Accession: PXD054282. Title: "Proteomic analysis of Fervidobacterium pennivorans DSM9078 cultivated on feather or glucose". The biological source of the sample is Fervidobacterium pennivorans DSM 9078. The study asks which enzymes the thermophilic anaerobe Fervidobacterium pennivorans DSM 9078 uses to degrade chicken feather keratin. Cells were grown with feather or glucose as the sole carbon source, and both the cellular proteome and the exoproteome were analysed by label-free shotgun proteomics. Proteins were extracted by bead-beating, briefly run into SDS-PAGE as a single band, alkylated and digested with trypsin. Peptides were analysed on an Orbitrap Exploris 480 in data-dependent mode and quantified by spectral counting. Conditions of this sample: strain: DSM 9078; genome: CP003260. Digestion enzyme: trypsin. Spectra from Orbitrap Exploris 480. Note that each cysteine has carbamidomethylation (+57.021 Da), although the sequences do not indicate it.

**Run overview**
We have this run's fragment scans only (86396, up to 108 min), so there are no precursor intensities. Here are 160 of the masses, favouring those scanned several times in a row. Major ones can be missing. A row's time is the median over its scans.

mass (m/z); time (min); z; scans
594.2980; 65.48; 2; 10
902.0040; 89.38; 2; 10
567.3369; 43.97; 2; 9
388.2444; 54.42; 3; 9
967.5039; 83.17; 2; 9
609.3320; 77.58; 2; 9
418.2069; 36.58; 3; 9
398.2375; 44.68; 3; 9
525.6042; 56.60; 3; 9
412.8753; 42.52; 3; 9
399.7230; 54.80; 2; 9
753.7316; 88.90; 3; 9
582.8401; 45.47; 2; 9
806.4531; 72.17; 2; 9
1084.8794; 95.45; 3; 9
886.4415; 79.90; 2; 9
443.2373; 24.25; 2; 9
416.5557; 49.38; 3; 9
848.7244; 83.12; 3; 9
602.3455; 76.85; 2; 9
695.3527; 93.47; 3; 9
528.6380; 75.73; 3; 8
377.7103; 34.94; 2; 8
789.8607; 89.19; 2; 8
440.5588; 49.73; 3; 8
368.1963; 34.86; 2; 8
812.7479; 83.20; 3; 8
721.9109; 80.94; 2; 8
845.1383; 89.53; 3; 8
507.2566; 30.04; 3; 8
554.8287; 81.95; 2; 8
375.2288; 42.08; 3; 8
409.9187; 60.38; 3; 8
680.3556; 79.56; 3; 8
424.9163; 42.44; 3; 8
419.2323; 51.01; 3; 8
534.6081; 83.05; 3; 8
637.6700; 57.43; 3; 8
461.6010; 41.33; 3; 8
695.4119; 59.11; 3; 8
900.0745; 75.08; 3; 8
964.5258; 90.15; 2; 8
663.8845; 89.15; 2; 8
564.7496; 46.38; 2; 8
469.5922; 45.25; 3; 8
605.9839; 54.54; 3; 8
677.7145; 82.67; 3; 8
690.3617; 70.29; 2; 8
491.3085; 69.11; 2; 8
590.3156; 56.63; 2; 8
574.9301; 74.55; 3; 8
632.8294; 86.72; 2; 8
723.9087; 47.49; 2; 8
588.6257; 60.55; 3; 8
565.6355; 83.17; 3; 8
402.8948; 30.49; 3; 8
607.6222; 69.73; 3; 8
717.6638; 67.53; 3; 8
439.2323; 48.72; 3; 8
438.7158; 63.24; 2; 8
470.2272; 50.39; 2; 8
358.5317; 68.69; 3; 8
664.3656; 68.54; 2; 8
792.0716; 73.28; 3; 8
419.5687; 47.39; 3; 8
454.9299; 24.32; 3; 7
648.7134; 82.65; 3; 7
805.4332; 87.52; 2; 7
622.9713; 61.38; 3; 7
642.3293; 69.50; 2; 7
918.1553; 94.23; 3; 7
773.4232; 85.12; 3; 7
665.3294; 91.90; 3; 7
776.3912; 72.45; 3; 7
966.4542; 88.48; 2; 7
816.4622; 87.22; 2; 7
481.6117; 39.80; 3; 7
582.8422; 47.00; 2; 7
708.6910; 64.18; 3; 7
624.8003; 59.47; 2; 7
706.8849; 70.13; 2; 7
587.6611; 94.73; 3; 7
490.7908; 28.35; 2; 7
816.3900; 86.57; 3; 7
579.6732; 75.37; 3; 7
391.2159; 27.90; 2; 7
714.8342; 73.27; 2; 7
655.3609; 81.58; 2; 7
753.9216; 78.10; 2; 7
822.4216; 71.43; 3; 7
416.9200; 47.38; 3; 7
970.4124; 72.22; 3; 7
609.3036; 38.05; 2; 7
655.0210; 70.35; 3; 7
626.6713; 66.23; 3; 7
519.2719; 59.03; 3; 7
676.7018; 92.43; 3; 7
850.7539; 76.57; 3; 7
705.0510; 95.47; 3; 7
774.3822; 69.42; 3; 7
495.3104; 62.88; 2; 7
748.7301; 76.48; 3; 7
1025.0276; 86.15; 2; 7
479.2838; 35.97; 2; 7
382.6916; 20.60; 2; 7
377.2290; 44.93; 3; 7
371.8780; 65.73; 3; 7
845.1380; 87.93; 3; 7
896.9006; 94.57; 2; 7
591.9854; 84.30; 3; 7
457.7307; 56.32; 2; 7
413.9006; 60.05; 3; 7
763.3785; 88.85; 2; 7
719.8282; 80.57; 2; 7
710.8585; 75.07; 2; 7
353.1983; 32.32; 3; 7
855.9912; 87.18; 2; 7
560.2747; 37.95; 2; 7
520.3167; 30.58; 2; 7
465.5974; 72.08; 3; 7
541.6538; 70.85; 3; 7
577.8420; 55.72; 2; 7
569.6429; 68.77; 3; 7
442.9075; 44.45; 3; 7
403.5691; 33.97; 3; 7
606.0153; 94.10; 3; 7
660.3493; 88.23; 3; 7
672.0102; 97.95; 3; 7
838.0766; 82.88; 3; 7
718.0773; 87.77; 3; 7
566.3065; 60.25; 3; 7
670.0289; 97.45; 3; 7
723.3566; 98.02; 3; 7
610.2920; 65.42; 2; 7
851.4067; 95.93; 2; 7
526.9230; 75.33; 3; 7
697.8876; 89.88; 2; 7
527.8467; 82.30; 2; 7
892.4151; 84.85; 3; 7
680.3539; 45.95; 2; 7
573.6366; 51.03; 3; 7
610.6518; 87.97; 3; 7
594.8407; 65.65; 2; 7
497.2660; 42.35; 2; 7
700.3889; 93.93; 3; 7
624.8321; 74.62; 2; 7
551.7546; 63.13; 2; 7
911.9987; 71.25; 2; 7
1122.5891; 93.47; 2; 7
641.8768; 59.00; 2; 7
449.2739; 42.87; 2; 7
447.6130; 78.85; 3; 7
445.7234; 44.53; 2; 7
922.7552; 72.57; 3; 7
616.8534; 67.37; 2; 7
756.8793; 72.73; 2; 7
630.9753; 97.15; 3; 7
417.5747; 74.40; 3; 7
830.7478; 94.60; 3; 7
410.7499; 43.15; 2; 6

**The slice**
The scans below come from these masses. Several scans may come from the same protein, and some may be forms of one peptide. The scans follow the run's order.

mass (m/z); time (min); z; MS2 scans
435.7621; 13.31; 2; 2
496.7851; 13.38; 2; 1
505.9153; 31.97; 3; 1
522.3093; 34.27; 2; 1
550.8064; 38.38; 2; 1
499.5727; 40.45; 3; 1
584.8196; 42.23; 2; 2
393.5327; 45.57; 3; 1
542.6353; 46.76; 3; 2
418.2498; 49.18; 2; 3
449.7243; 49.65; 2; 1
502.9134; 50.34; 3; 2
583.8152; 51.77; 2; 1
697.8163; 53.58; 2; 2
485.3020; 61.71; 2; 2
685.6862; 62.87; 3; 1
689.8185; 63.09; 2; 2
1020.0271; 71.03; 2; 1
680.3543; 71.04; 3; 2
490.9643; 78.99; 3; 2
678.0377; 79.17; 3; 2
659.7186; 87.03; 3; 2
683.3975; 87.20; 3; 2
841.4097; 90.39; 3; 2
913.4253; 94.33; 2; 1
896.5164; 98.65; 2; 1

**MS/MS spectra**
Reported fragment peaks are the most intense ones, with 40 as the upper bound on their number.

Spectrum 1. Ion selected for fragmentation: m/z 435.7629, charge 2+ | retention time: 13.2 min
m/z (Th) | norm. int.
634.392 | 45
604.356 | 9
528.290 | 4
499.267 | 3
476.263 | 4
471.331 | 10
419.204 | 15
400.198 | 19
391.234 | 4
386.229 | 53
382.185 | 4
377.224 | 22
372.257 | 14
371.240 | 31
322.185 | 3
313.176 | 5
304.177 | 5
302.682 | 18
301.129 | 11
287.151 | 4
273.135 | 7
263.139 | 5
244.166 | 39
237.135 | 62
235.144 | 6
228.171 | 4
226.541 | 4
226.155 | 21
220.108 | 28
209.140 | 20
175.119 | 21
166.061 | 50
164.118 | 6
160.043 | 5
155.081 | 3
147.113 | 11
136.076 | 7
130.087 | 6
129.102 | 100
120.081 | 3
Peak identities: y1-H2O+ 129.10, y1-NH3+ 130.09, immonium Y 136.08, y1+ 147.11, a2+ 209.14, y2-H2O+ 226.16, VK internal 228.17, YV-CO internal 235.14, b2+ 237.14, y2+ 244.17, YV internal 263.14, HY-CO internal 273.14, HY internal 301.13, y3+ 372.26, b3-H2O+ 382.19, y6++ 386.23, YVK internal 391.23, b3+ 400.20, y4+ 471.33, b4+ 499.27, HYVK internal 528.29, y5+ 634.39
Sequences that fit:
#1 VHYVKPK [99%]
Protein: Uncharacterized protein (Ferpe_1037, H9UCA1)

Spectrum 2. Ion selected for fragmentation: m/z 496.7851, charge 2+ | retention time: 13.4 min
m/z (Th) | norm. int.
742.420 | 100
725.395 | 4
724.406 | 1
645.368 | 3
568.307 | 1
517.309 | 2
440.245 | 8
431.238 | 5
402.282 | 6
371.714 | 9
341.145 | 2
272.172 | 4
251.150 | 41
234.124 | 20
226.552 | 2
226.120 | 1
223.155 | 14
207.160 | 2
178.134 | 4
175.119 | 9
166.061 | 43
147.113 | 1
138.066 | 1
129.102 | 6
Peak identities: y1+ 175.12, a2+ 223.16, PQ internal 226.12, b2+ 251.15, PQD internal 341.15, y6++ 371.71, y3+ 402.28, y7-H2O++ 431.24, y7++ 440.25, y4+ 517.31, PQDVK internal 568.31, y5+ 645.37, y6-H2O+ 724.41, y6-NH3+ 725.40, y6+ 742.42
Sequences that fit:
#1 IHPQDVKR [99%]
Protein: tRNA dimethylallyltransferase (miaA, H9UBJ9)

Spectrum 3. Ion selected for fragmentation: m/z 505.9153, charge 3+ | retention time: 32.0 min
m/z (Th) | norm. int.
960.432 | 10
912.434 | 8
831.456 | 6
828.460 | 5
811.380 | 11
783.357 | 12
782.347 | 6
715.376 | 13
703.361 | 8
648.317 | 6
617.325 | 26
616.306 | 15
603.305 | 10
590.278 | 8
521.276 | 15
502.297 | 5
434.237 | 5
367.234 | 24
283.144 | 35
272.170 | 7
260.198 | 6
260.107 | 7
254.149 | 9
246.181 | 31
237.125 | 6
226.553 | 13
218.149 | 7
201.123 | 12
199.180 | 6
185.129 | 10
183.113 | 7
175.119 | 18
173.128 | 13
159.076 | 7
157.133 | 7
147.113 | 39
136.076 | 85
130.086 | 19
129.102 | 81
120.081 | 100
Peak identities: immonium F 120.08, y1-H2O+ 129.10, y1-NH3+ 130.09, immonium Y 136.08, y1+ 147.11, TG internal 159.08, y2+ 246.18, a2+ 283.14, y5+ 590.28, y11++ 603.31, y6+ 703.36, y7+ 831.46
Sequences that fit:
#1 FYTGSEKINDDVK [99%]
Protein: Uncharacterized protein (Ferpe_1037, H9UCA1)

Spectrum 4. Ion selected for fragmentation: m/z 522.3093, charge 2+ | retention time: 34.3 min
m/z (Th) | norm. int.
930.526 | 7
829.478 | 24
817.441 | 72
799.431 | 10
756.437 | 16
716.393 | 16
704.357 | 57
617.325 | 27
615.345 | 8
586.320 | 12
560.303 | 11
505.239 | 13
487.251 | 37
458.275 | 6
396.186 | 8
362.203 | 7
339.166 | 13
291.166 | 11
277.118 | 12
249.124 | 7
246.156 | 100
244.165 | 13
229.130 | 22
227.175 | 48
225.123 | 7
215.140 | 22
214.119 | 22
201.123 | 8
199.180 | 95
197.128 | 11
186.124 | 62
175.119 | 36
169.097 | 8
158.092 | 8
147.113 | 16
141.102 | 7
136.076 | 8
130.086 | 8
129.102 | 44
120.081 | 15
Peak identities: y1-H2O+ 129.10, y1-NH3+ 130.09, y1+ 147.11, y2-H2O+ 186.12, a2+ 199.18, b2+ 227.18, y3+ 291.17, y4+ 362.20, y6+ 560.30, y7+ 617.33, y8+ 704.36, y9-H2O+ 799.43, y9+ 817.44, y10+ 930.53
Sequences that fit:
#1 IIISGPTASGK [99%]
Protein: tRNA dimethylallyltransferase (miaA, H9UBJ9)

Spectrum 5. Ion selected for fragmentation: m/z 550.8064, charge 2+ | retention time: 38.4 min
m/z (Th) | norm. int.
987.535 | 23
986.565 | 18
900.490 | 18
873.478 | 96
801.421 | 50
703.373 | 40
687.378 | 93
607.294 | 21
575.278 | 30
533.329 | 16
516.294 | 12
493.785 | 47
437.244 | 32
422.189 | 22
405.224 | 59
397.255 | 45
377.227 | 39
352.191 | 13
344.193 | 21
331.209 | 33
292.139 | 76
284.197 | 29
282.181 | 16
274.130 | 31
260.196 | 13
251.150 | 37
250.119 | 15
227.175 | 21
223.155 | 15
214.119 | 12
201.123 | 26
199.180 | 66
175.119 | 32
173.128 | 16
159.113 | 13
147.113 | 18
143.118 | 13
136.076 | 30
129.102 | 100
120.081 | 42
Peak identities: a2+ 173.13, y1+ 175.12, b2+ 201.12, b3-H2O+ 282.18, y6++ 344.19, y6+ 687.38, y7+ 801.42, y8+ 900.49
Sequences that fit:
#1 LSVNPSNTLR [99%]
Protein: Transposase (Ferpe_1844, H9UEF2)

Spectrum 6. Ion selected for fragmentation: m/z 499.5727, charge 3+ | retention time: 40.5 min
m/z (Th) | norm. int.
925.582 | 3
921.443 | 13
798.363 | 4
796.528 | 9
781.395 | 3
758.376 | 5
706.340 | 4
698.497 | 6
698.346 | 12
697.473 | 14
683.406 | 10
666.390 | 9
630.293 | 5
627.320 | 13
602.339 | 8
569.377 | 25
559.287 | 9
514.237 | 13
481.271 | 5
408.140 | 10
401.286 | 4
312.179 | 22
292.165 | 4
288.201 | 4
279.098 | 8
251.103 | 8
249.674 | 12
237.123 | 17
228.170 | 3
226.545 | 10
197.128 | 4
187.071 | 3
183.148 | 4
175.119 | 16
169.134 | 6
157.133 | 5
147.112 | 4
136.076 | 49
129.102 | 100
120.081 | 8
Peak identities: immonium Y 136.08, y1+ 175.12, a2+ 237.12, y8++ 559.29, y4+ 630.29, y10++ 698.35, y5+ 758.38, y6+ 921.44
Sequences that fit:
#1 TYDPVYKEYYR [99%]
Protein: Transposase (Ferpe_1844, H9UEF2)
Likely interfering peptide: YKDYEVKAPLLR [z=3] - y2+ 288.20, b2+ 292.17, y3+ 401.29, y5+ 569.38, y6+ 697.47, b6+ 798.36, y8+ 925.58

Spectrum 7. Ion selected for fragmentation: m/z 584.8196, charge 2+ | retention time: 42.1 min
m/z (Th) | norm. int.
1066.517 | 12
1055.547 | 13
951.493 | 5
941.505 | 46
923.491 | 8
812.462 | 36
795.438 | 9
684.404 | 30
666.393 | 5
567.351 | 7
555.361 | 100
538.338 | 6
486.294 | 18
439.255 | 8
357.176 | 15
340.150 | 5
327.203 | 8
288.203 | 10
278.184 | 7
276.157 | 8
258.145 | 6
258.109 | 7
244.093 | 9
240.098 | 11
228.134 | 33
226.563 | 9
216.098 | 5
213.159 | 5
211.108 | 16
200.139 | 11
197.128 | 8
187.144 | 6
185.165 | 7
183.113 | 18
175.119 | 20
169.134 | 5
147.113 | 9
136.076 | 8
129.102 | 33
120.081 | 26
Peak identities: y1+ 175.12, a2+ 200.14, b2-NH3+ 211.11, NE-CO internal 216.10, b2+ 228.13, EQ-H2O internal 240.10, NE internal 244.09, EQ internal 258.11, y5++ 278.18, y2+ 288.20, b3-NH3+ 340.15, b3+ 357.18, y5-NH3+ 538.34, y5+ 555.36, y6-H2O+ 666.39, y6+ 684.40, y7-NH3+ 795.44, y7+ 812.46, y8-H2O+ 923.49, y8+ 941.51, y9+ 1055.55
Sequences that fit:
#1 LNEQEPGILR [99%]
Protein: tRNA dimethylallyltransferase (miaA, H9UBJ9)

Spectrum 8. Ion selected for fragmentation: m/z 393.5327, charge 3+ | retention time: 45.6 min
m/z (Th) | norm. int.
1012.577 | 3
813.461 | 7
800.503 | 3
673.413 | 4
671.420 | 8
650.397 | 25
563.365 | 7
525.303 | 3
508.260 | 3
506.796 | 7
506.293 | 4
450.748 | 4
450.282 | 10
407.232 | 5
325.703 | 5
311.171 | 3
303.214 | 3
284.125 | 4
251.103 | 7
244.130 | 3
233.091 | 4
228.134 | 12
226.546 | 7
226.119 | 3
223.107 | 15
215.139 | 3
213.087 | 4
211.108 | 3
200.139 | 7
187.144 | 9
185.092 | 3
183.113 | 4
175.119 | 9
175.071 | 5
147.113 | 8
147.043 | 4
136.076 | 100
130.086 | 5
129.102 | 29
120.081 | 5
Peak identities: immonium F 120.08, immonium Y 136.08, y1+ 175.12, a2+ 251.10, y2+ 303.21, y5++ 325.70, y6++ 407.23, y3+ 450.28, y7++ 450.75, y8++ 508.26, y4+ 563.37, y5+ 650.40, y6+ 813.46
Sequences that fit:
#1 YDSYSLFKR [99%]
Protein: Uncharacterized protein (Ferpe_1037, H9UCA1)

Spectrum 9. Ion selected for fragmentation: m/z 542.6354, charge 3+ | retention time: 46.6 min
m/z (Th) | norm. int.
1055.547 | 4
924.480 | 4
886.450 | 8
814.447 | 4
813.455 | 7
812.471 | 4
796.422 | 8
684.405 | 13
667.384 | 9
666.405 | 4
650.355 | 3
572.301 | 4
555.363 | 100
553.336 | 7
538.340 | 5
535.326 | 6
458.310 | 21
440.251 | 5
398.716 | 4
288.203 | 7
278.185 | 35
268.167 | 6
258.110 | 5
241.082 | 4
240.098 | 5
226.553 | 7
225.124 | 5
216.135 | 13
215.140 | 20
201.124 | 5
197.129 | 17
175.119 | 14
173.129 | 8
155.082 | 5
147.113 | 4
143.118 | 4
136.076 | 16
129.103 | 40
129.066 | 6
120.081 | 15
Compared with scan 7, the neutral mass is about 457.26 Da heavier. Recurring here: scan 7's y1+, y2+, y5+, y5++, y6+, y7+ and y9+.
Peak identities: PG internal 155.08, LS-CO internal 173.13, y1+ 175.12, LS internal 201.12, a2+ 215.14, SK internal 216.14, b2-H2O+ 225.12, EQ-H2O internal 240.10, EQ internal 258.11, PGI internal 268.17, y5++ 278.19, y2+ 288.20, b7-H2O++ 398.72, b4-H2O+ 440.25, y4+ 458.31, y5-NH3+ 538.34, b5-H2O+ 553.34, y5+ 555.36, b6-H2O+ 667.38, y6+ 684.41, b7-H2O+ 796.42, y7+ 812.47, b8-H2O+ 924.48, y9+ 1055.55
Sequences that fit:
#1 ELSKLNEQEPGILR [99%]
Protein: tRNA dimethylallyltransferase (miaA, H9UBJ9)

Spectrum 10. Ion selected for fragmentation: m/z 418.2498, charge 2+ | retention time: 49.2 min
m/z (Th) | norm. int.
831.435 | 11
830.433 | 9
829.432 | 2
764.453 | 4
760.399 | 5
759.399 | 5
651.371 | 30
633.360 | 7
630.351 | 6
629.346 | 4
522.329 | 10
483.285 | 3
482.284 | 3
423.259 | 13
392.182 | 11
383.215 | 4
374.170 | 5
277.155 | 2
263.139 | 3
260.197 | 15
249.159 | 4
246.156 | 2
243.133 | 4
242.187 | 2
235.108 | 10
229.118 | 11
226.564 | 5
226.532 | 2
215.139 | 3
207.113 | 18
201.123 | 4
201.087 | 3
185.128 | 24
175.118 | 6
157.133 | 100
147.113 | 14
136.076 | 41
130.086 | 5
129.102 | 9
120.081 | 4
Peak identities: y1-H2O+ 129.10, y1-NH3+ 130.09, immonium Y 136.08, y1+ 147.11, a2+ 157.13, b2+ 185.13, EV-CO internal 201.12, LE-CO internal 215.14, EV internal 229.12, y2-H2O+ 242.19, LE internal 243.13, YL-CO internal 249.16, y2+ 260.20, VY internal 263.14, YL internal 277.16, EVY-H2O internal 374.17, EVY internal 392.18, y3+ 423.26, y4+ 522.33, y5-H2O+ 633.36, y5+ 651.37, y6+ 764.45
Sequences that fit:
#1 ALEVYLK [90%]
#2 LAEVYIK [5%]
Another sequence also explains some of the peaks.
Protein: tRNA dimethylallyltransferase (miaA, H9UBJ9)

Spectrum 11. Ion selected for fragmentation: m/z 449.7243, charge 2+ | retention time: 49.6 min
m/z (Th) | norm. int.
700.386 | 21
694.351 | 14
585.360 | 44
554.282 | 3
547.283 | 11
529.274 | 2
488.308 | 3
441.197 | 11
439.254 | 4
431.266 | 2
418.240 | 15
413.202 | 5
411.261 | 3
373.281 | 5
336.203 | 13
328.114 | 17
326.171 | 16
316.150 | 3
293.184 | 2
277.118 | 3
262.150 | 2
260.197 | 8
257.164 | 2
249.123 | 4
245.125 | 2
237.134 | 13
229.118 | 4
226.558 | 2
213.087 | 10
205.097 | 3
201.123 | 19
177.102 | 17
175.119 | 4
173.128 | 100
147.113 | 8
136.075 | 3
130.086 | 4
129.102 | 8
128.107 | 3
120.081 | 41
Peak identities: immonium F 120.08, y1+ 175.12, a2+ 177.10, b2+ 205.10, y2-NH3+ 245.13, y2+ 262.15, y4+ 418.24, y5-H2O+ 529.27, y5+ 547.28, y6+ 694.35
Sequences that fit:
#1 GFFEGVSR [99%]
Protein: tRNA dimethylallyltransferase (miaA, H9UBJ9)

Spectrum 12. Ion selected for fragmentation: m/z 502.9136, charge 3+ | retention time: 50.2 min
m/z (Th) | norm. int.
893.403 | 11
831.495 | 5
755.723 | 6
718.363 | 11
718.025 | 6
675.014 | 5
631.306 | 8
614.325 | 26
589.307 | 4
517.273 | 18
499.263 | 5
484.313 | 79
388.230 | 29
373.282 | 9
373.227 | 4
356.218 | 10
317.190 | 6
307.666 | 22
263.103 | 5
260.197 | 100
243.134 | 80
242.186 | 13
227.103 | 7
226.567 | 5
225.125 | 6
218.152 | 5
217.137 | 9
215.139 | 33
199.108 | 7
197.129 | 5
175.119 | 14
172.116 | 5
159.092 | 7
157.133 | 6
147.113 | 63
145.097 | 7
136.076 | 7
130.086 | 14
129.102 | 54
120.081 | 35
Peak identities: immonium F 120.08, y1+ 175.12, y6++ 307.67, y3+ 317.19, b3+ 373.23, y4+ 388.23, y5-H2O+ 499.26, y5+ 517.27, y6+ 614.33, b5+ 631.31, b7+ 893.40
Sequences that fit:
#1 KMLEEFDPEAAAR [99%]
Protein: tRNA dimethylallyltransferase (miaA, H9UBJ9)

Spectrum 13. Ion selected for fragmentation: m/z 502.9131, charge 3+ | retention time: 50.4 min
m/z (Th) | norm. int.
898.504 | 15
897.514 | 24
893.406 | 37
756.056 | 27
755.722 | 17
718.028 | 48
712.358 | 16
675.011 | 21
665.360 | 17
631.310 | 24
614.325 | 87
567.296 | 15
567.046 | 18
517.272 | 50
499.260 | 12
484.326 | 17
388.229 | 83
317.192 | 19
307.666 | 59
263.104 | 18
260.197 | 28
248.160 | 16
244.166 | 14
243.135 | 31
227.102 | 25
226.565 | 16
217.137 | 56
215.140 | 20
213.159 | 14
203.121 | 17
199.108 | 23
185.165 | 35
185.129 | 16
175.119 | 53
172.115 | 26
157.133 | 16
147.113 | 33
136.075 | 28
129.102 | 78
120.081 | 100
The same precursor as scan 12 and at about the same time. Shared peaks include that scan's b5+, b7+, y1+, y3+, y4+, y5+, y6+ and y6++.
Peak identities: immonium F 120.08, y1+ 175.12, PE-CO internal 199.11, LE-CO internal 215.14, PE internal 227.10, LE internal 243.14, FD internal 263.10, y6++ 307.67, y3+ 317.19, y4+ 388.23, y5-H2O+ 499.26, y5+ 517.27, y6+ 614.33, b5+ 631.31, b7+ 893.41
Sequences that fit:
#1 KMLEEFDPEAAAR [99%]
Protein: tRNA dimethylallyltransferase (miaA, H9UBJ9)

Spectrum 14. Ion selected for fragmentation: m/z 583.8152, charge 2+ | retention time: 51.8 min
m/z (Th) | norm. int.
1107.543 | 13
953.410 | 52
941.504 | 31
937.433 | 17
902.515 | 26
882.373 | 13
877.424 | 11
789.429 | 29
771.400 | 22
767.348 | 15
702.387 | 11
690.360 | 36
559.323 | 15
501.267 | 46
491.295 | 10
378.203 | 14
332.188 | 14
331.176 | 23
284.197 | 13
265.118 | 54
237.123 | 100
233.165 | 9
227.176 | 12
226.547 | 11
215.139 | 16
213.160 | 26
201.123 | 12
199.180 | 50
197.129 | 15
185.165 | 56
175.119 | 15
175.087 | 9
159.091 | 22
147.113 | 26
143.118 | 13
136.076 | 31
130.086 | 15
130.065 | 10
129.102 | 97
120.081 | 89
Peak identities: y1-H2O+ 129.10, y1-NH3+ 130.09, immonium Y 136.08, y1+ 147.11, a2+ 237.12, b2+ 265.12, b3+ 378.20, y6+ 559.32, y7+ 690.36, y8+ 789.43, y9+ 902.52
Sequences that fit:
#1 TYLVMAANGVK [99%]
Protein: Transposase (Ferpe_1844, H9UEF2)

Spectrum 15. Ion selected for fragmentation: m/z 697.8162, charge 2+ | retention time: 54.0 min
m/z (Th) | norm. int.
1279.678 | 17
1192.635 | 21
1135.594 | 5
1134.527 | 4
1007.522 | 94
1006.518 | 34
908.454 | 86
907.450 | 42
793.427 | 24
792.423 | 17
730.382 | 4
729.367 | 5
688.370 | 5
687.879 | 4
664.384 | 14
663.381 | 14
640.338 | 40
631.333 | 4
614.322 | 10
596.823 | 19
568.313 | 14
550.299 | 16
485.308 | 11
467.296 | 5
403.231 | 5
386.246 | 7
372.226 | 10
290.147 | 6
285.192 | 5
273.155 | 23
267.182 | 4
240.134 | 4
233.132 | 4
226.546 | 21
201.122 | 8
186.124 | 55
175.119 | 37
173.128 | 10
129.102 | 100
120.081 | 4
Peak identities: immonium F 120.08, y1+ 175.12, a2+ 233.13, y6+ 614.32, y10+ 1134.53
Sequences that fit:
#1 M[+15.9949]LEEFDPEAAAR [90%]
Protein: tRNA dimethylallyltransferase (miaA, H9UBJ9)

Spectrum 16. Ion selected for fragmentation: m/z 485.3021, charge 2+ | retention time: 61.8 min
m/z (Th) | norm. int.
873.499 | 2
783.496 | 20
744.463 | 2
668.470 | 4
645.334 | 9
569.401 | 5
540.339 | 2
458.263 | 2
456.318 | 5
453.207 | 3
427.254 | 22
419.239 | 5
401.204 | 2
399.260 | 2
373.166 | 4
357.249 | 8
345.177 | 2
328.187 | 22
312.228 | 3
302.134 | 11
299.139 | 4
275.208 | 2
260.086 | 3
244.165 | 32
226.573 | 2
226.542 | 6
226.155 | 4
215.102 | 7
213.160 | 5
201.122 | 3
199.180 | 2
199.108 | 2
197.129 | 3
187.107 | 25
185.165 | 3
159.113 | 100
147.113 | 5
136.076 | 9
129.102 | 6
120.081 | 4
Peak identities: y1-H2O+ 129.10, y1+ 147.11, a2+ 159.11, VI-CO internal 185.17, b2+ 187.11, VI internal 213.16, VD internal 215.10, y2-H2O+ 226.16, y2+ 244.17, b3+ 302.13, VIV internal 312.23, DVI internal 328.19, y3+ 357.25, b4+ 401.20, VDVI internal 427.25, y4+ 456.32, y5+ 569.40, y6+ 668.47, y7+ 783.50
Sequences that fit:
#1 SVDVIVLPK [99%]
Protein: Uncharacterized protein (Ferpe_1037, H9UCA1)

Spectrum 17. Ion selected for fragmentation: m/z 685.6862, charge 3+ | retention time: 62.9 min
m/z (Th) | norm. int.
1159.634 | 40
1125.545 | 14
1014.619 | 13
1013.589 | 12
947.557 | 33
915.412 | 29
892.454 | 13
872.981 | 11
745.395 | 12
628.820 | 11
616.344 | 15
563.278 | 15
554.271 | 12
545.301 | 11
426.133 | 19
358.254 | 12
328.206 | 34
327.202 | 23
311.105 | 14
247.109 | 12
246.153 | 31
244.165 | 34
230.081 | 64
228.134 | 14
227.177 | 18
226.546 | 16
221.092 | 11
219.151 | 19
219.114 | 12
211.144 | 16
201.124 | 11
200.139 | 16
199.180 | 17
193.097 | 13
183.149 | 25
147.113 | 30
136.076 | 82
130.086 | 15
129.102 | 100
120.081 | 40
Peak identities: y1-H2O+ 129.10, y1-NH3+ 130.09, immonium Y 136.08, y1+ 147.11, b2-CH4SO+ 247.11, b2+ 311.11, b3+ 426.13, y16++ 872.98, y8+ 947.56, y10+ 1159.63
Sequences that fit:
#1 YM[+15.9949]DIGTAKPDPYQLSLVK [90%]
Protein: tRNA dimethylallyltransferase (miaA, H9UBJ9)

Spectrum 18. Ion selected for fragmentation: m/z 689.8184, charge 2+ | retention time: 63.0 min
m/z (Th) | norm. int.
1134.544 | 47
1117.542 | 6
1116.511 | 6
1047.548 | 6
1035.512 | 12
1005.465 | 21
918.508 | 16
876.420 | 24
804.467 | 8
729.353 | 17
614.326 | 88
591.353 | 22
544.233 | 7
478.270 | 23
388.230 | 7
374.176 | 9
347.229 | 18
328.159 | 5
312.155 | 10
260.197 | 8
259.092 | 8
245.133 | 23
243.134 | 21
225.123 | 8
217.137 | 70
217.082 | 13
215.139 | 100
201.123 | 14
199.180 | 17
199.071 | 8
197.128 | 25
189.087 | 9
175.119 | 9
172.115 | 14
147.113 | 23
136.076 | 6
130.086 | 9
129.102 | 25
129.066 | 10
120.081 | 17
Relative to scan 13, the neutral mass is about 128.10 Da lighter. Recurring here: that scan's y1+, y4+ and y6+.
Peak identities: immonium F 120.08, y1+ 175.12, a2+ 217.14, b2+ 245.13, b3+ 374.18, y4+ 388.23, y6+ 614.33, y7+ 729.35, y8+ 876.42, y9+ 1005.47
Sequences that fit:
#1 MLEEFDPEAAAR [99%]
Protein: tRNA dimethylallyltransferase (miaA, H9UBJ9)
Likely interfering peptide: EISENNVIMSIK [z=2] - y1+ 147.11, b2+ 243.13, y2+ 260.20, y3+ 347.23, y4+ 478.27, y5+ 591.35, y7+ 804.47, y8+ 918.51, y9+ 1047.55

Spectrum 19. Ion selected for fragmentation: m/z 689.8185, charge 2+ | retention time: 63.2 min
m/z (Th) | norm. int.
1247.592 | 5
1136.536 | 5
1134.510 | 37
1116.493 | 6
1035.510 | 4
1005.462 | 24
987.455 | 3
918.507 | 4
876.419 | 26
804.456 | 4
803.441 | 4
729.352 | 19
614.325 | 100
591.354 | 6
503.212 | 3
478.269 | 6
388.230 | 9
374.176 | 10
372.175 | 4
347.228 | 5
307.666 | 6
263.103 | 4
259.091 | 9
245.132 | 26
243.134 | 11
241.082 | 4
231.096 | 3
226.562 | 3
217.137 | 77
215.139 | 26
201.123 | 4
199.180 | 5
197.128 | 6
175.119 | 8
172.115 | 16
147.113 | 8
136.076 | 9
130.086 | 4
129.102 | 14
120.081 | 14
The same precursor as scan 18 and at about the same time. Shared peaks include scan 18's b2+, b3+, y1+, y4+, y6+, y7+, y8+ and y9+.
Peak identities: immonium F 120.08, y1+ 175.12, a2+ 217.14, EE-CO internal 231.10, EE-H2O internal 241.08, b2+ 245.13, EE internal 259.09, FD internal 263.10, y6++ 307.67, LEE internal 372.18, b3+ 374.18, y4+ 388.23, b4+ 503.21, y6+ 614.33, y7+ 729.35, y8+ 876.42, y9-H2O+ 987.46, y9+ 1005.46, y10-H2O+ 1116.49, y10+ 1134.51, y11+ 1247.59
Sequences that fit:
#1 MLEEFDPEAAAR [99%]
Protein: tRNA dimethylallyltransferase (miaA, H9UBJ9)
Likely interfering peptide: EISENNVIMSIK [z=2] - y1+ 147.11, b2+ 243.13, y3+ 347.23, y4+ 478.27, y5+ 591.35, y8+ 918.51

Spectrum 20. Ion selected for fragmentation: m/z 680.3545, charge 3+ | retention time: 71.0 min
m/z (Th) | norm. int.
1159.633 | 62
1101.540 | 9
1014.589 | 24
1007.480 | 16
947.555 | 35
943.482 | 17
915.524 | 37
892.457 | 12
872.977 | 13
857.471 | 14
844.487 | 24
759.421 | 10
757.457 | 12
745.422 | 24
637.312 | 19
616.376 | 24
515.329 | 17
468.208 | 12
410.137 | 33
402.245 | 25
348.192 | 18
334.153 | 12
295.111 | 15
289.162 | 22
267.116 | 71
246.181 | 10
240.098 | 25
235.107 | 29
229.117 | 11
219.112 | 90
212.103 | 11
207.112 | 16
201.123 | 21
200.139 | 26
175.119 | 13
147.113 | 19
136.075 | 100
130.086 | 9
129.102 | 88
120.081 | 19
Against scan 17, the neutral mass is about 16.00 Da lighter. Shared peaks include that scan's y1+, y8+, y10+ and y16++. Shifted by that mass: scan 17's b2+ to 295.11, b3+ to 410.14.
Peak identities: y1-H2O+ 129.10, y1-NH3+ 130.09, immonium Y 136.08, y1+ 147.11, y2+ 246.18, a2+ 267.12, b2+ 295.11, b3+ 410.14, y16++ 872.98, y8+ 947.56, y10+ 1159.63
Sequences that fit:
#1 YMDIGTAKPDPYQLSLVK [90%]
Protein: tRNA dimethylallyltransferase (miaA, H9UBJ9)

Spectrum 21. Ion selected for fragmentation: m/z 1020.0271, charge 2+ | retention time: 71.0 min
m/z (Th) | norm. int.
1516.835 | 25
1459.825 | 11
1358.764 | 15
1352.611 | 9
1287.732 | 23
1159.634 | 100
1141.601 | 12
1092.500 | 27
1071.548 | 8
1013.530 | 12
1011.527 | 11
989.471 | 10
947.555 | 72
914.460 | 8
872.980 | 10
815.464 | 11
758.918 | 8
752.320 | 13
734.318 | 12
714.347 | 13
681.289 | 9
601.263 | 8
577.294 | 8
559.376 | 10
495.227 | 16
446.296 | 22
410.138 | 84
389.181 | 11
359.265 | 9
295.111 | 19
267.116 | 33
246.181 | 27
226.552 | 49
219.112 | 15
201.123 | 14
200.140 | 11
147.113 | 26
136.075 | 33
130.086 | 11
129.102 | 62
Same neutral mass as scan 20, in a different charge state and at about the same time. Shared peaks include scan 20's b2+, b3+, y1+, y2+, y8+, y10+ and y16++.
Peak identities: y1-H2O+ 129.10, y1-NH3+ 130.09, immonium Y 136.08, y1+ 147.11, AK internal 200.14, LS internal 201.12, y2+ 246.18, a2+ 267.12, b2+ 295.11, y3+ 359.27, PYQ internal 389.18, b3+ 410.14, y4+ 446.30, y5+ 559.38, PDPYQ internal 601.26, b6+ 681.29, PDPYQL internal 714.35, b7-H2O+ 734.32, b7+ 752.32, y14++ 758.92, y15++ 815.46, y16++ 872.98, y8+ 947.56, b10+ 1092.50, y10+ 1159.63, y11+ 1287.73, b12+ 1352.61, y12+ 1358.76, y13+ 1459.83, y14+ 1516.84
Sequences that fit:
#1 YMDIGTAKPDPYQLSLVK [99%]
Protein: tRNA dimethylallyltransferase (miaA, H9UBJ9)

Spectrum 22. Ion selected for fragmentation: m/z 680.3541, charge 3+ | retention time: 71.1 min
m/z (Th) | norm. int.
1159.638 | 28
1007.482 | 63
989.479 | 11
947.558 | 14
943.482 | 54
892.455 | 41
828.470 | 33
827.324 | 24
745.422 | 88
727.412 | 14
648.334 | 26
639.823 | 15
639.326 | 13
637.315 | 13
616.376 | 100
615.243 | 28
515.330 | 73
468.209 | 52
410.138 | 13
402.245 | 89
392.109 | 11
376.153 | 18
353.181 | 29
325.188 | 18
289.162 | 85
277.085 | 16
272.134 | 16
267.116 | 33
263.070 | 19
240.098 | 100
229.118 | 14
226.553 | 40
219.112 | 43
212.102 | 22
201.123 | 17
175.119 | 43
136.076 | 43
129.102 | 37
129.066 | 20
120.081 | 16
The same neutral mass as scan 21, in a different charge state and at about the same time. Recurring here: that scan's b3+, y8+ and y10+.
Peak identities: y1-H2O+ 129.10, immonium Y 136.08, a2+ 267.12, b3+ 410.14, y8+ 947.56, y10+ 1159.64
Sequences that fit:
#1 YMDIGTAKPDPYQLSLVK [60%]
Protein: tRNA dimethylallyltransferase (miaA, H9UBJ9), if the peptide is right

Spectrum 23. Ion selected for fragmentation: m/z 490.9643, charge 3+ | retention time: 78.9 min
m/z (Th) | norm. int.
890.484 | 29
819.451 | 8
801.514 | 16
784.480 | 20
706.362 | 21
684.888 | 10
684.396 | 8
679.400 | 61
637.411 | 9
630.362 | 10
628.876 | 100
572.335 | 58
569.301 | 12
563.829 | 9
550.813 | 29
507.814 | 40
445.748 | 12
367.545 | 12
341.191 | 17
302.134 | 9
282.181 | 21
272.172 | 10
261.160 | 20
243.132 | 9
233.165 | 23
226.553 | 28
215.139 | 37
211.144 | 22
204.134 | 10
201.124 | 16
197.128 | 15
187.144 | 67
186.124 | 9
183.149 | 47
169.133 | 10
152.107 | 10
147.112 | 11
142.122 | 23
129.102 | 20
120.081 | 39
Peak identities: immonium F 120.08, a2+ 187.14, b2-H2O+ 197.13, b2+ 215.14, FI-CO internal 233.17, LE internal 243.13, FI internal 261.16, y2+ 272.17, y8++ 507.81, y9++ 572.34, y10++ 628.88, y5-NH3+ 637.41, y11++ 679.40, y6-NH3+ 784.48, y6+ 801.51
Sequences that fit:
#1 LTLENVFIIRPR [99%]
Protein: Uncharacterized protein (Ferpe_1037, H9UCA1)

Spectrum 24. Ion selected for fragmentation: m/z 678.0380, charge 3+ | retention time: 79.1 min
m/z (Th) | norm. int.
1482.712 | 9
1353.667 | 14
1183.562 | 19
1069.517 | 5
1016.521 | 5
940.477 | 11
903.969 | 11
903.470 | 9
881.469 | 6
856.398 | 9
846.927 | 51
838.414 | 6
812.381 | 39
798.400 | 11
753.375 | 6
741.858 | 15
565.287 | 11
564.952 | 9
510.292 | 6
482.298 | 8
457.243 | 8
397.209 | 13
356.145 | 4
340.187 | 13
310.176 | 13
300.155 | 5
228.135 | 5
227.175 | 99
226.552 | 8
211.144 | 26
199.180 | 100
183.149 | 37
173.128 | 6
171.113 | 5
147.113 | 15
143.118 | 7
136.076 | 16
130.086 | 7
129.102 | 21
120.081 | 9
Peak identities: immonium F 120.08, y1-H2O+ 129.10, y1-NH3+ 130.09, immonium Y 136.08, GI-CO internal 143.12, y1+ 147.11, GI internal 171.11, IP-CO internal 183.15, a2+ 199.18, IP internal 211.14, b2+ 227.18, IN internal 228.14, LEG internal 300.16, y2+ 310.18, PLE internal 340.19, PEE internal 356.15, PLEG internal 397.21, y3+ 457.24, PLEGI internal 510.29, y14+++ 564.95, y14+++ isotope 565.29, y12++ 741.86, y13++ 798.40, y6+ 812.38, y14-NH3++ 838.41, y14++ 846.93, y15++ 903.47, y15++ isotope 903.97, y7+ 940.48, y8+ 1069.52, y9+ 1183.56, y11+ 1353.67, y12+ 1482.71
Sequences that fit:
#1 IIIPLEGINEKPEEFYK [99%]
Protein: Uncharacterized protein (Ferpe_1037, H9UCA1)

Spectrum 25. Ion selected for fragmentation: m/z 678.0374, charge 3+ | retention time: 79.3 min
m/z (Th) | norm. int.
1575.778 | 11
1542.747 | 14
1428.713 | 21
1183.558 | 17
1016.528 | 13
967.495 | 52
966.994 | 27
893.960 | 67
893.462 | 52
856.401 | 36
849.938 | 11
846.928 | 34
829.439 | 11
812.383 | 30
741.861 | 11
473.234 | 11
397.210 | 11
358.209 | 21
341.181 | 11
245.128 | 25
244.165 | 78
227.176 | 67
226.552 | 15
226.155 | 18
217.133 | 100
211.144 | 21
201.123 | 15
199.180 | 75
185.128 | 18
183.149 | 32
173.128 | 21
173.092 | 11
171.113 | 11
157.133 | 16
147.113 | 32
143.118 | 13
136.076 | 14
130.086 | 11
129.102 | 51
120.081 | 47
Same precursor as scan 24 and at about the same time. Recurring here: scan 24's b2+, y1+, y6+, y9+, y12++ and y14++.
Peak identities: immonium F 120.08, y1-H2O+ 129.10, y1-NH3+ 130.09, immonium Y 136.08, y1+ 147.11, a2+ 199.18, b2+ 227.18, PLEG internal 397.21, y12++ 741.86, y6+ 812.38, y14++ 846.93, y9+ 1183.56
Sequences that fit:
#1 IIIPLEGINEKPEEFYK [90%]
Protein: Uncharacterized protein (Ferpe_1037, H9UCA1)

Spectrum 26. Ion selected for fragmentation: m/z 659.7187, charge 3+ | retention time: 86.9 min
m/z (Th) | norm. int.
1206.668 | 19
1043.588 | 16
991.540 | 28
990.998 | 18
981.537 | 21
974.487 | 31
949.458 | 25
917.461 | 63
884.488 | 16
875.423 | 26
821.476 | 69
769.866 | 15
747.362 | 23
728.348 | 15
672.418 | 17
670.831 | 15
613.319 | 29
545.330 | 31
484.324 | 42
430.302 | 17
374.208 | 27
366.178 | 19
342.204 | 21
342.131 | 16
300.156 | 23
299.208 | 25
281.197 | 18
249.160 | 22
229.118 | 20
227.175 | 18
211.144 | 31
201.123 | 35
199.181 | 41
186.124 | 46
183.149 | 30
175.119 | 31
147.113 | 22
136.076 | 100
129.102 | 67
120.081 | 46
Peak identities: y1-H2O+ 129.10, immonium Y 136.08, y1+ 147.11, b2+ 186.12, b3-H2O+ 281.20, b3+ 299.21, IDA internal 300.16, PIY internal 374.21, y4+ 430.30, y5+ 545.33, y7+ 821.48, b11+ 1043.59, y12+ 1206.67
Sequences that fit:
#1 GKIPIYVGGTGLYIDALVK [99%]
Protein: tRNA dimethylallyltransferase (miaA, H9UBJ9)

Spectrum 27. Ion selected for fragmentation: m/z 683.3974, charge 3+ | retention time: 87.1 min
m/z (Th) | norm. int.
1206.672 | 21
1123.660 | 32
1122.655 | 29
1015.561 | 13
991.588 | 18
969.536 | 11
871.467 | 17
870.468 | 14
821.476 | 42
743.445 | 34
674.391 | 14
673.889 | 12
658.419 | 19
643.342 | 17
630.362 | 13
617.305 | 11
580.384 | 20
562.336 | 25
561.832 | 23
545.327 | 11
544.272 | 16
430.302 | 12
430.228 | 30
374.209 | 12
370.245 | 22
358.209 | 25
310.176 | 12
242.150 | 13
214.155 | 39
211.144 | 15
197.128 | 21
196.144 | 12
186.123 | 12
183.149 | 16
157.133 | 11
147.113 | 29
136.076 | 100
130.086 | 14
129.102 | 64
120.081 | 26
Compared with scan 26, this peptide measures about 71.04 Da heavier. Shared peaks include scan 26's y1+, y4+, y5+, y7+ and y12+. Moved by the same mass: scan 26's b3+ to 370.25 (b4+ here).
Peak identities: b3-H2O++ 120.08, y1-H2O+ 129.10, y1-NH3+ 130.09, immonium Y 136.08, y1+ 147.11, IP-CO internal 183.15, GK internal 186.12, IP internal 211.14, b4+ 370.25, PIY internal 374.21, y4+ 430.30, y5+ 545.33, b6+ 580.38, y6+ 658.42, b7+ 743.45, y7+ 821.48, y9+ 991.59, y12+ 1206.67
Sequences that fit:
#1 AGKIPIYVGGTGLYIDALVK [99%]
Protein: tRNA dimethylallyltransferase (miaA, H9UBJ9)

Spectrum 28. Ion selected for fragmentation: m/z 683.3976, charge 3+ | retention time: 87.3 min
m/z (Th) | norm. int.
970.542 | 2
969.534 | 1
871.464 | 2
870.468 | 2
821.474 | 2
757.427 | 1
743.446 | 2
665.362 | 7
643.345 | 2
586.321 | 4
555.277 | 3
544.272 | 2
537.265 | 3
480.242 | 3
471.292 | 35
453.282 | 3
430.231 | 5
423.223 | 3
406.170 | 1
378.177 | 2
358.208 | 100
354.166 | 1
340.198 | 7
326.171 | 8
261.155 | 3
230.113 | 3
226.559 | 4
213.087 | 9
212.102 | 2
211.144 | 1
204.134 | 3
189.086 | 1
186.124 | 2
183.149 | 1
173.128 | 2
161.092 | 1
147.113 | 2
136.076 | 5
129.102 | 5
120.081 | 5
The same precursor as scan 27 and at about the same time. The peaks in common include scan 27's b7+, y1+ and y7+.
Peak identities: b3-H2O++ 120.08, y1-H2O+ 129.10, immonium Y 136.08, y1+ 147.11, b7+ 743.45, y7+ 821.47
Sequences that fit:
#1 AGKIPIYVGGTGLYIDALVK [60%]
Protein: tRNA dimethylallyltransferase (miaA, H9UBJ9), if the peptide is right

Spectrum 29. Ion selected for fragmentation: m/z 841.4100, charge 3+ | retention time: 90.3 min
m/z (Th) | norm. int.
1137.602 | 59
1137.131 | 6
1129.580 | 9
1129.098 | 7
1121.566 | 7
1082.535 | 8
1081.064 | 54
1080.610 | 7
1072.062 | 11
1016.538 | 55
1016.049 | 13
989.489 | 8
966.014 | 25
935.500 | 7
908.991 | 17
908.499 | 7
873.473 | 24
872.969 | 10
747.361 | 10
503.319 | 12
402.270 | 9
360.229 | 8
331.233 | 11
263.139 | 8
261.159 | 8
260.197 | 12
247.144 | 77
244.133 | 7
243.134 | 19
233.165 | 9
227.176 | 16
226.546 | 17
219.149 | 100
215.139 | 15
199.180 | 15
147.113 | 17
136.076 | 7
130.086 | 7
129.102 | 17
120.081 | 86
Peak identities: immonium F 120.08, y1-H2O+ 129.10, y1-NH3+ 130.09, immonium Y 136.08, y1+ 147.11, b6+ 747.36, b8+ 989.49
Sequences that fit:
#1 HHMIDIIEPNEYFNAFLYQK [60%]
Protein: tRNA dimethylallyltransferase (miaA, H9UBJ9), if the peptide is right
Likely interfering peptide: FVIETNAGNTVREGMGNIITAALK [z=3] - b2+ 247.14, y2+ 260.20, y3+ 331.23, b3+ 360.23, y4+ 402.27, y5+ 503.32

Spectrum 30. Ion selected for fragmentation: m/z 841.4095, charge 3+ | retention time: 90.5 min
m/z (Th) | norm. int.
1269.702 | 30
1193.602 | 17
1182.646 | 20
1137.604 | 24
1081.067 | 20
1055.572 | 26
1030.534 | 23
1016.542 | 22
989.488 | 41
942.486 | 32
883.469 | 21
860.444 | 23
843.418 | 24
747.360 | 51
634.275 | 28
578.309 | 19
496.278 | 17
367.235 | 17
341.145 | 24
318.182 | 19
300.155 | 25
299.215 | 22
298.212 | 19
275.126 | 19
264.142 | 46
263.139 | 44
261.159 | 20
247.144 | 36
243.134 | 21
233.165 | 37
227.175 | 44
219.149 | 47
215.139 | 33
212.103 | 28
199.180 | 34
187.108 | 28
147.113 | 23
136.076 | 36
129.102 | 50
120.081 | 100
Peak identities: immonium F 120.08, y1-H2O+ 129.10, immonium Y 136.08, y1+ 147.11, b2+ 275.13, EPN internal 341.15, b5+ 634.28, b6+ 747.36, b7+ 860.44, y7+ 883.47, b8+ 989.49, y8+ 1030.53, y9+ 1193.60
Sequences that fit:
#1 HHMIDIIEPNEYFNAFLYQK [90%]
Protein: tRNA dimethylallyltransferase (miaA, H9UBJ9)

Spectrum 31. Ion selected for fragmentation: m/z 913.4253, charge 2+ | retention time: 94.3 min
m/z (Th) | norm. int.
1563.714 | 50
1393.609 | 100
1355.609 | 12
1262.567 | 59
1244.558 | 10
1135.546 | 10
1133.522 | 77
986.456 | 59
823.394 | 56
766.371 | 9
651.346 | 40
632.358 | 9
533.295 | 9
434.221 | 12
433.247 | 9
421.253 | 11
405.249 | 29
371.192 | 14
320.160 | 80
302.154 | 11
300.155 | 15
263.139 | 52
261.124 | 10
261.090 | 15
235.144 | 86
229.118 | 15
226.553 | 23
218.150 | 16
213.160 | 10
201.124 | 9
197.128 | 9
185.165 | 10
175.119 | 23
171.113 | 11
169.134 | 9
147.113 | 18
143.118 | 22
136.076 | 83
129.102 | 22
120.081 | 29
Peak identities: immonium F 120.08, immonium Y 136.08, GI-CO internal 143.12, GI internal 171.11, y1+ 175.12, a2+ 235.14, ME internal 261.09, b2+ 263.14, GIM internal 302.15, b3+ 320.16, a4+ 405.25, y3+ 421.25, b4+ 433.25, y5+ 651.35, y6+ 766.37, y7+ 823.39, y8+ 986.46, y9+ 1133.52, y10-H2O+ 1244.56, y10+ 1262.57, y11+ 1393.61, y13+ 1563.71
Sequences that fit:
#1 YVGIMEFYGDTEFVR [99%]
Protein: Uncharacterized protein (Ferpe_1037, H9UCA1)

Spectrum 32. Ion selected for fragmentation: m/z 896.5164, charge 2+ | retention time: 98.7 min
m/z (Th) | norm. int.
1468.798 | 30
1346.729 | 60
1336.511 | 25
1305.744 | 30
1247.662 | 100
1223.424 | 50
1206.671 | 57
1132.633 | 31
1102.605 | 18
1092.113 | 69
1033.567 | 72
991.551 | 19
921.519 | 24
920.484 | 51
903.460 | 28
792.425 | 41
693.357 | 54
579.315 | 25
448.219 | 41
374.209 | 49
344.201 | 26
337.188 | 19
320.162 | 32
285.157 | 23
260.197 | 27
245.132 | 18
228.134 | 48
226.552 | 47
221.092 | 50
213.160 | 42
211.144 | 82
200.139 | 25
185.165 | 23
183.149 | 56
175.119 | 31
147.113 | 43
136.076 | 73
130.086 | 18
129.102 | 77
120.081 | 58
Peak identities: y1-H2O+ 129.10, y1-NH3+ 130.09, immonium Y 136.08, y1+ 147.11, a2+ 183.15, b2+ 211.14, PIY internal 374.21, y11-NH3+ 1132.63, y12+ 1206.67, y13+ 1305.74, y14+ 1468.80
Sequences that fit:
#1 IPIYVGGTGLYIDALVK [90%]
Protein: tRNA dimethylallyltransferase (miaA, H9UBJ9)
Likely interfering peptide: YGVQVDVIQVNFGDIK [z=2] - b2+ 221.09, y2+ 260.20, b3+ 320.16, b4+ 448.22, y5+ 579.32, y6+ 693.36, y7+ 792.43, y8+ 920.48, y9+ 1033.57, y11+ 1247.66, y12+ 1346.73

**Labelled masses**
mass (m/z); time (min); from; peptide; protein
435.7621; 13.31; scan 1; VHYVKPK; Uncharacterized protein (H9UCA1)
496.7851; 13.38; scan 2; IHPQDVKR; miaA
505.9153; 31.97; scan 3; FYTGSEKINDDVK; Uncharacterized protein (H9UCA1)
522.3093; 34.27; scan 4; IIISGPTASGK; miaA
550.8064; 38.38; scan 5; LSVNPSNTLR; Transposase (H9UEF2)
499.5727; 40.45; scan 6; TYDPVYKEYYR; Transposase (H9UEF2)
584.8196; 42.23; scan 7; LNEQEPGILR; miaA
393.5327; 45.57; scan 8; YDSYSLFKR; Uncharacterized protein (H9UCA1)
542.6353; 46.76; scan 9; ELSKLNEQEPGILR; miaA
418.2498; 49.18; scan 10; ALEVYLK; miaA
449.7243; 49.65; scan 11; GFFEGVSR; miaA
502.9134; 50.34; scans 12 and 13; KMLEEFDPEAAAR; miaA
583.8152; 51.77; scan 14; TYLVMAANGVK; Transposase (H9UEF2)
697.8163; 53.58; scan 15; M[+15.9949]LEEFDPEAAAR; miaA
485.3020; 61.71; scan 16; SVDVIVLPK; Uncharacterized protein (H9UCA1)
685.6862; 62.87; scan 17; YM[+15.9949]DIGTAKPDPYQLSLVK; miaA
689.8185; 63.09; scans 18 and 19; MLEEFDPEAAAR; miaA
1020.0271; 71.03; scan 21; YMDIGTAKPDPYQLSLVK; miaA
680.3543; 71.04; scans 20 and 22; YMDIGTAKPDPYQLSLVK; miaA
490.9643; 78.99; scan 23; LTLENVFIIRPR; Uncharacterized protein (H9UCA1)
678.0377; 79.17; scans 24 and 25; IIIPLEGINEKPEEFYK; Uncharacterized protein (H9UCA1)
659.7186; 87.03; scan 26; GKIPIYVGGTGLYIDALVK; miaA
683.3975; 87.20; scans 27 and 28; AGKIPIYVGGTGLYIDALVK; miaA
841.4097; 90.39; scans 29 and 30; HHMIDIIEPNEYFNAFLYQK; miaA
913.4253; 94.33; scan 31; YVGIMEFYGDTEFVR; Uncharacterized protein (H9UCA1)
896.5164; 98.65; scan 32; IPIYVGGTGLYIDALVK; miaA

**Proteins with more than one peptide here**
- Scans 1, 3, 8, 16, 23, 24, 25 and 31: 7 peptides of Uncharacterized protein (Ferpe_1037, H9UCA1). These scans cover residues 53-82, 88-102, 116-122, 127-135, 144-152 and 329-340 of its 422 residues.
- Scans 2, 4, 7, 9, 10, 11, 12, 13, 15, 17, 18, 19, 20, 21, 26, 27, 30 and 32: 13 peptides of tRNA dimethylallyltransferase (miaA, H9UBJ9). These scans cover residues 4-14, 40-77, 89-116, 123-157 and 161-167 of its 302 residues. Scans 22, 28 and 29 may belong here too.
- Scans 5, 6 and 14: 3 peptides of Transposase (Ferpe_1844, H9UEF2). These scans cover residues 214-223 and 321-342 of its 382 residues.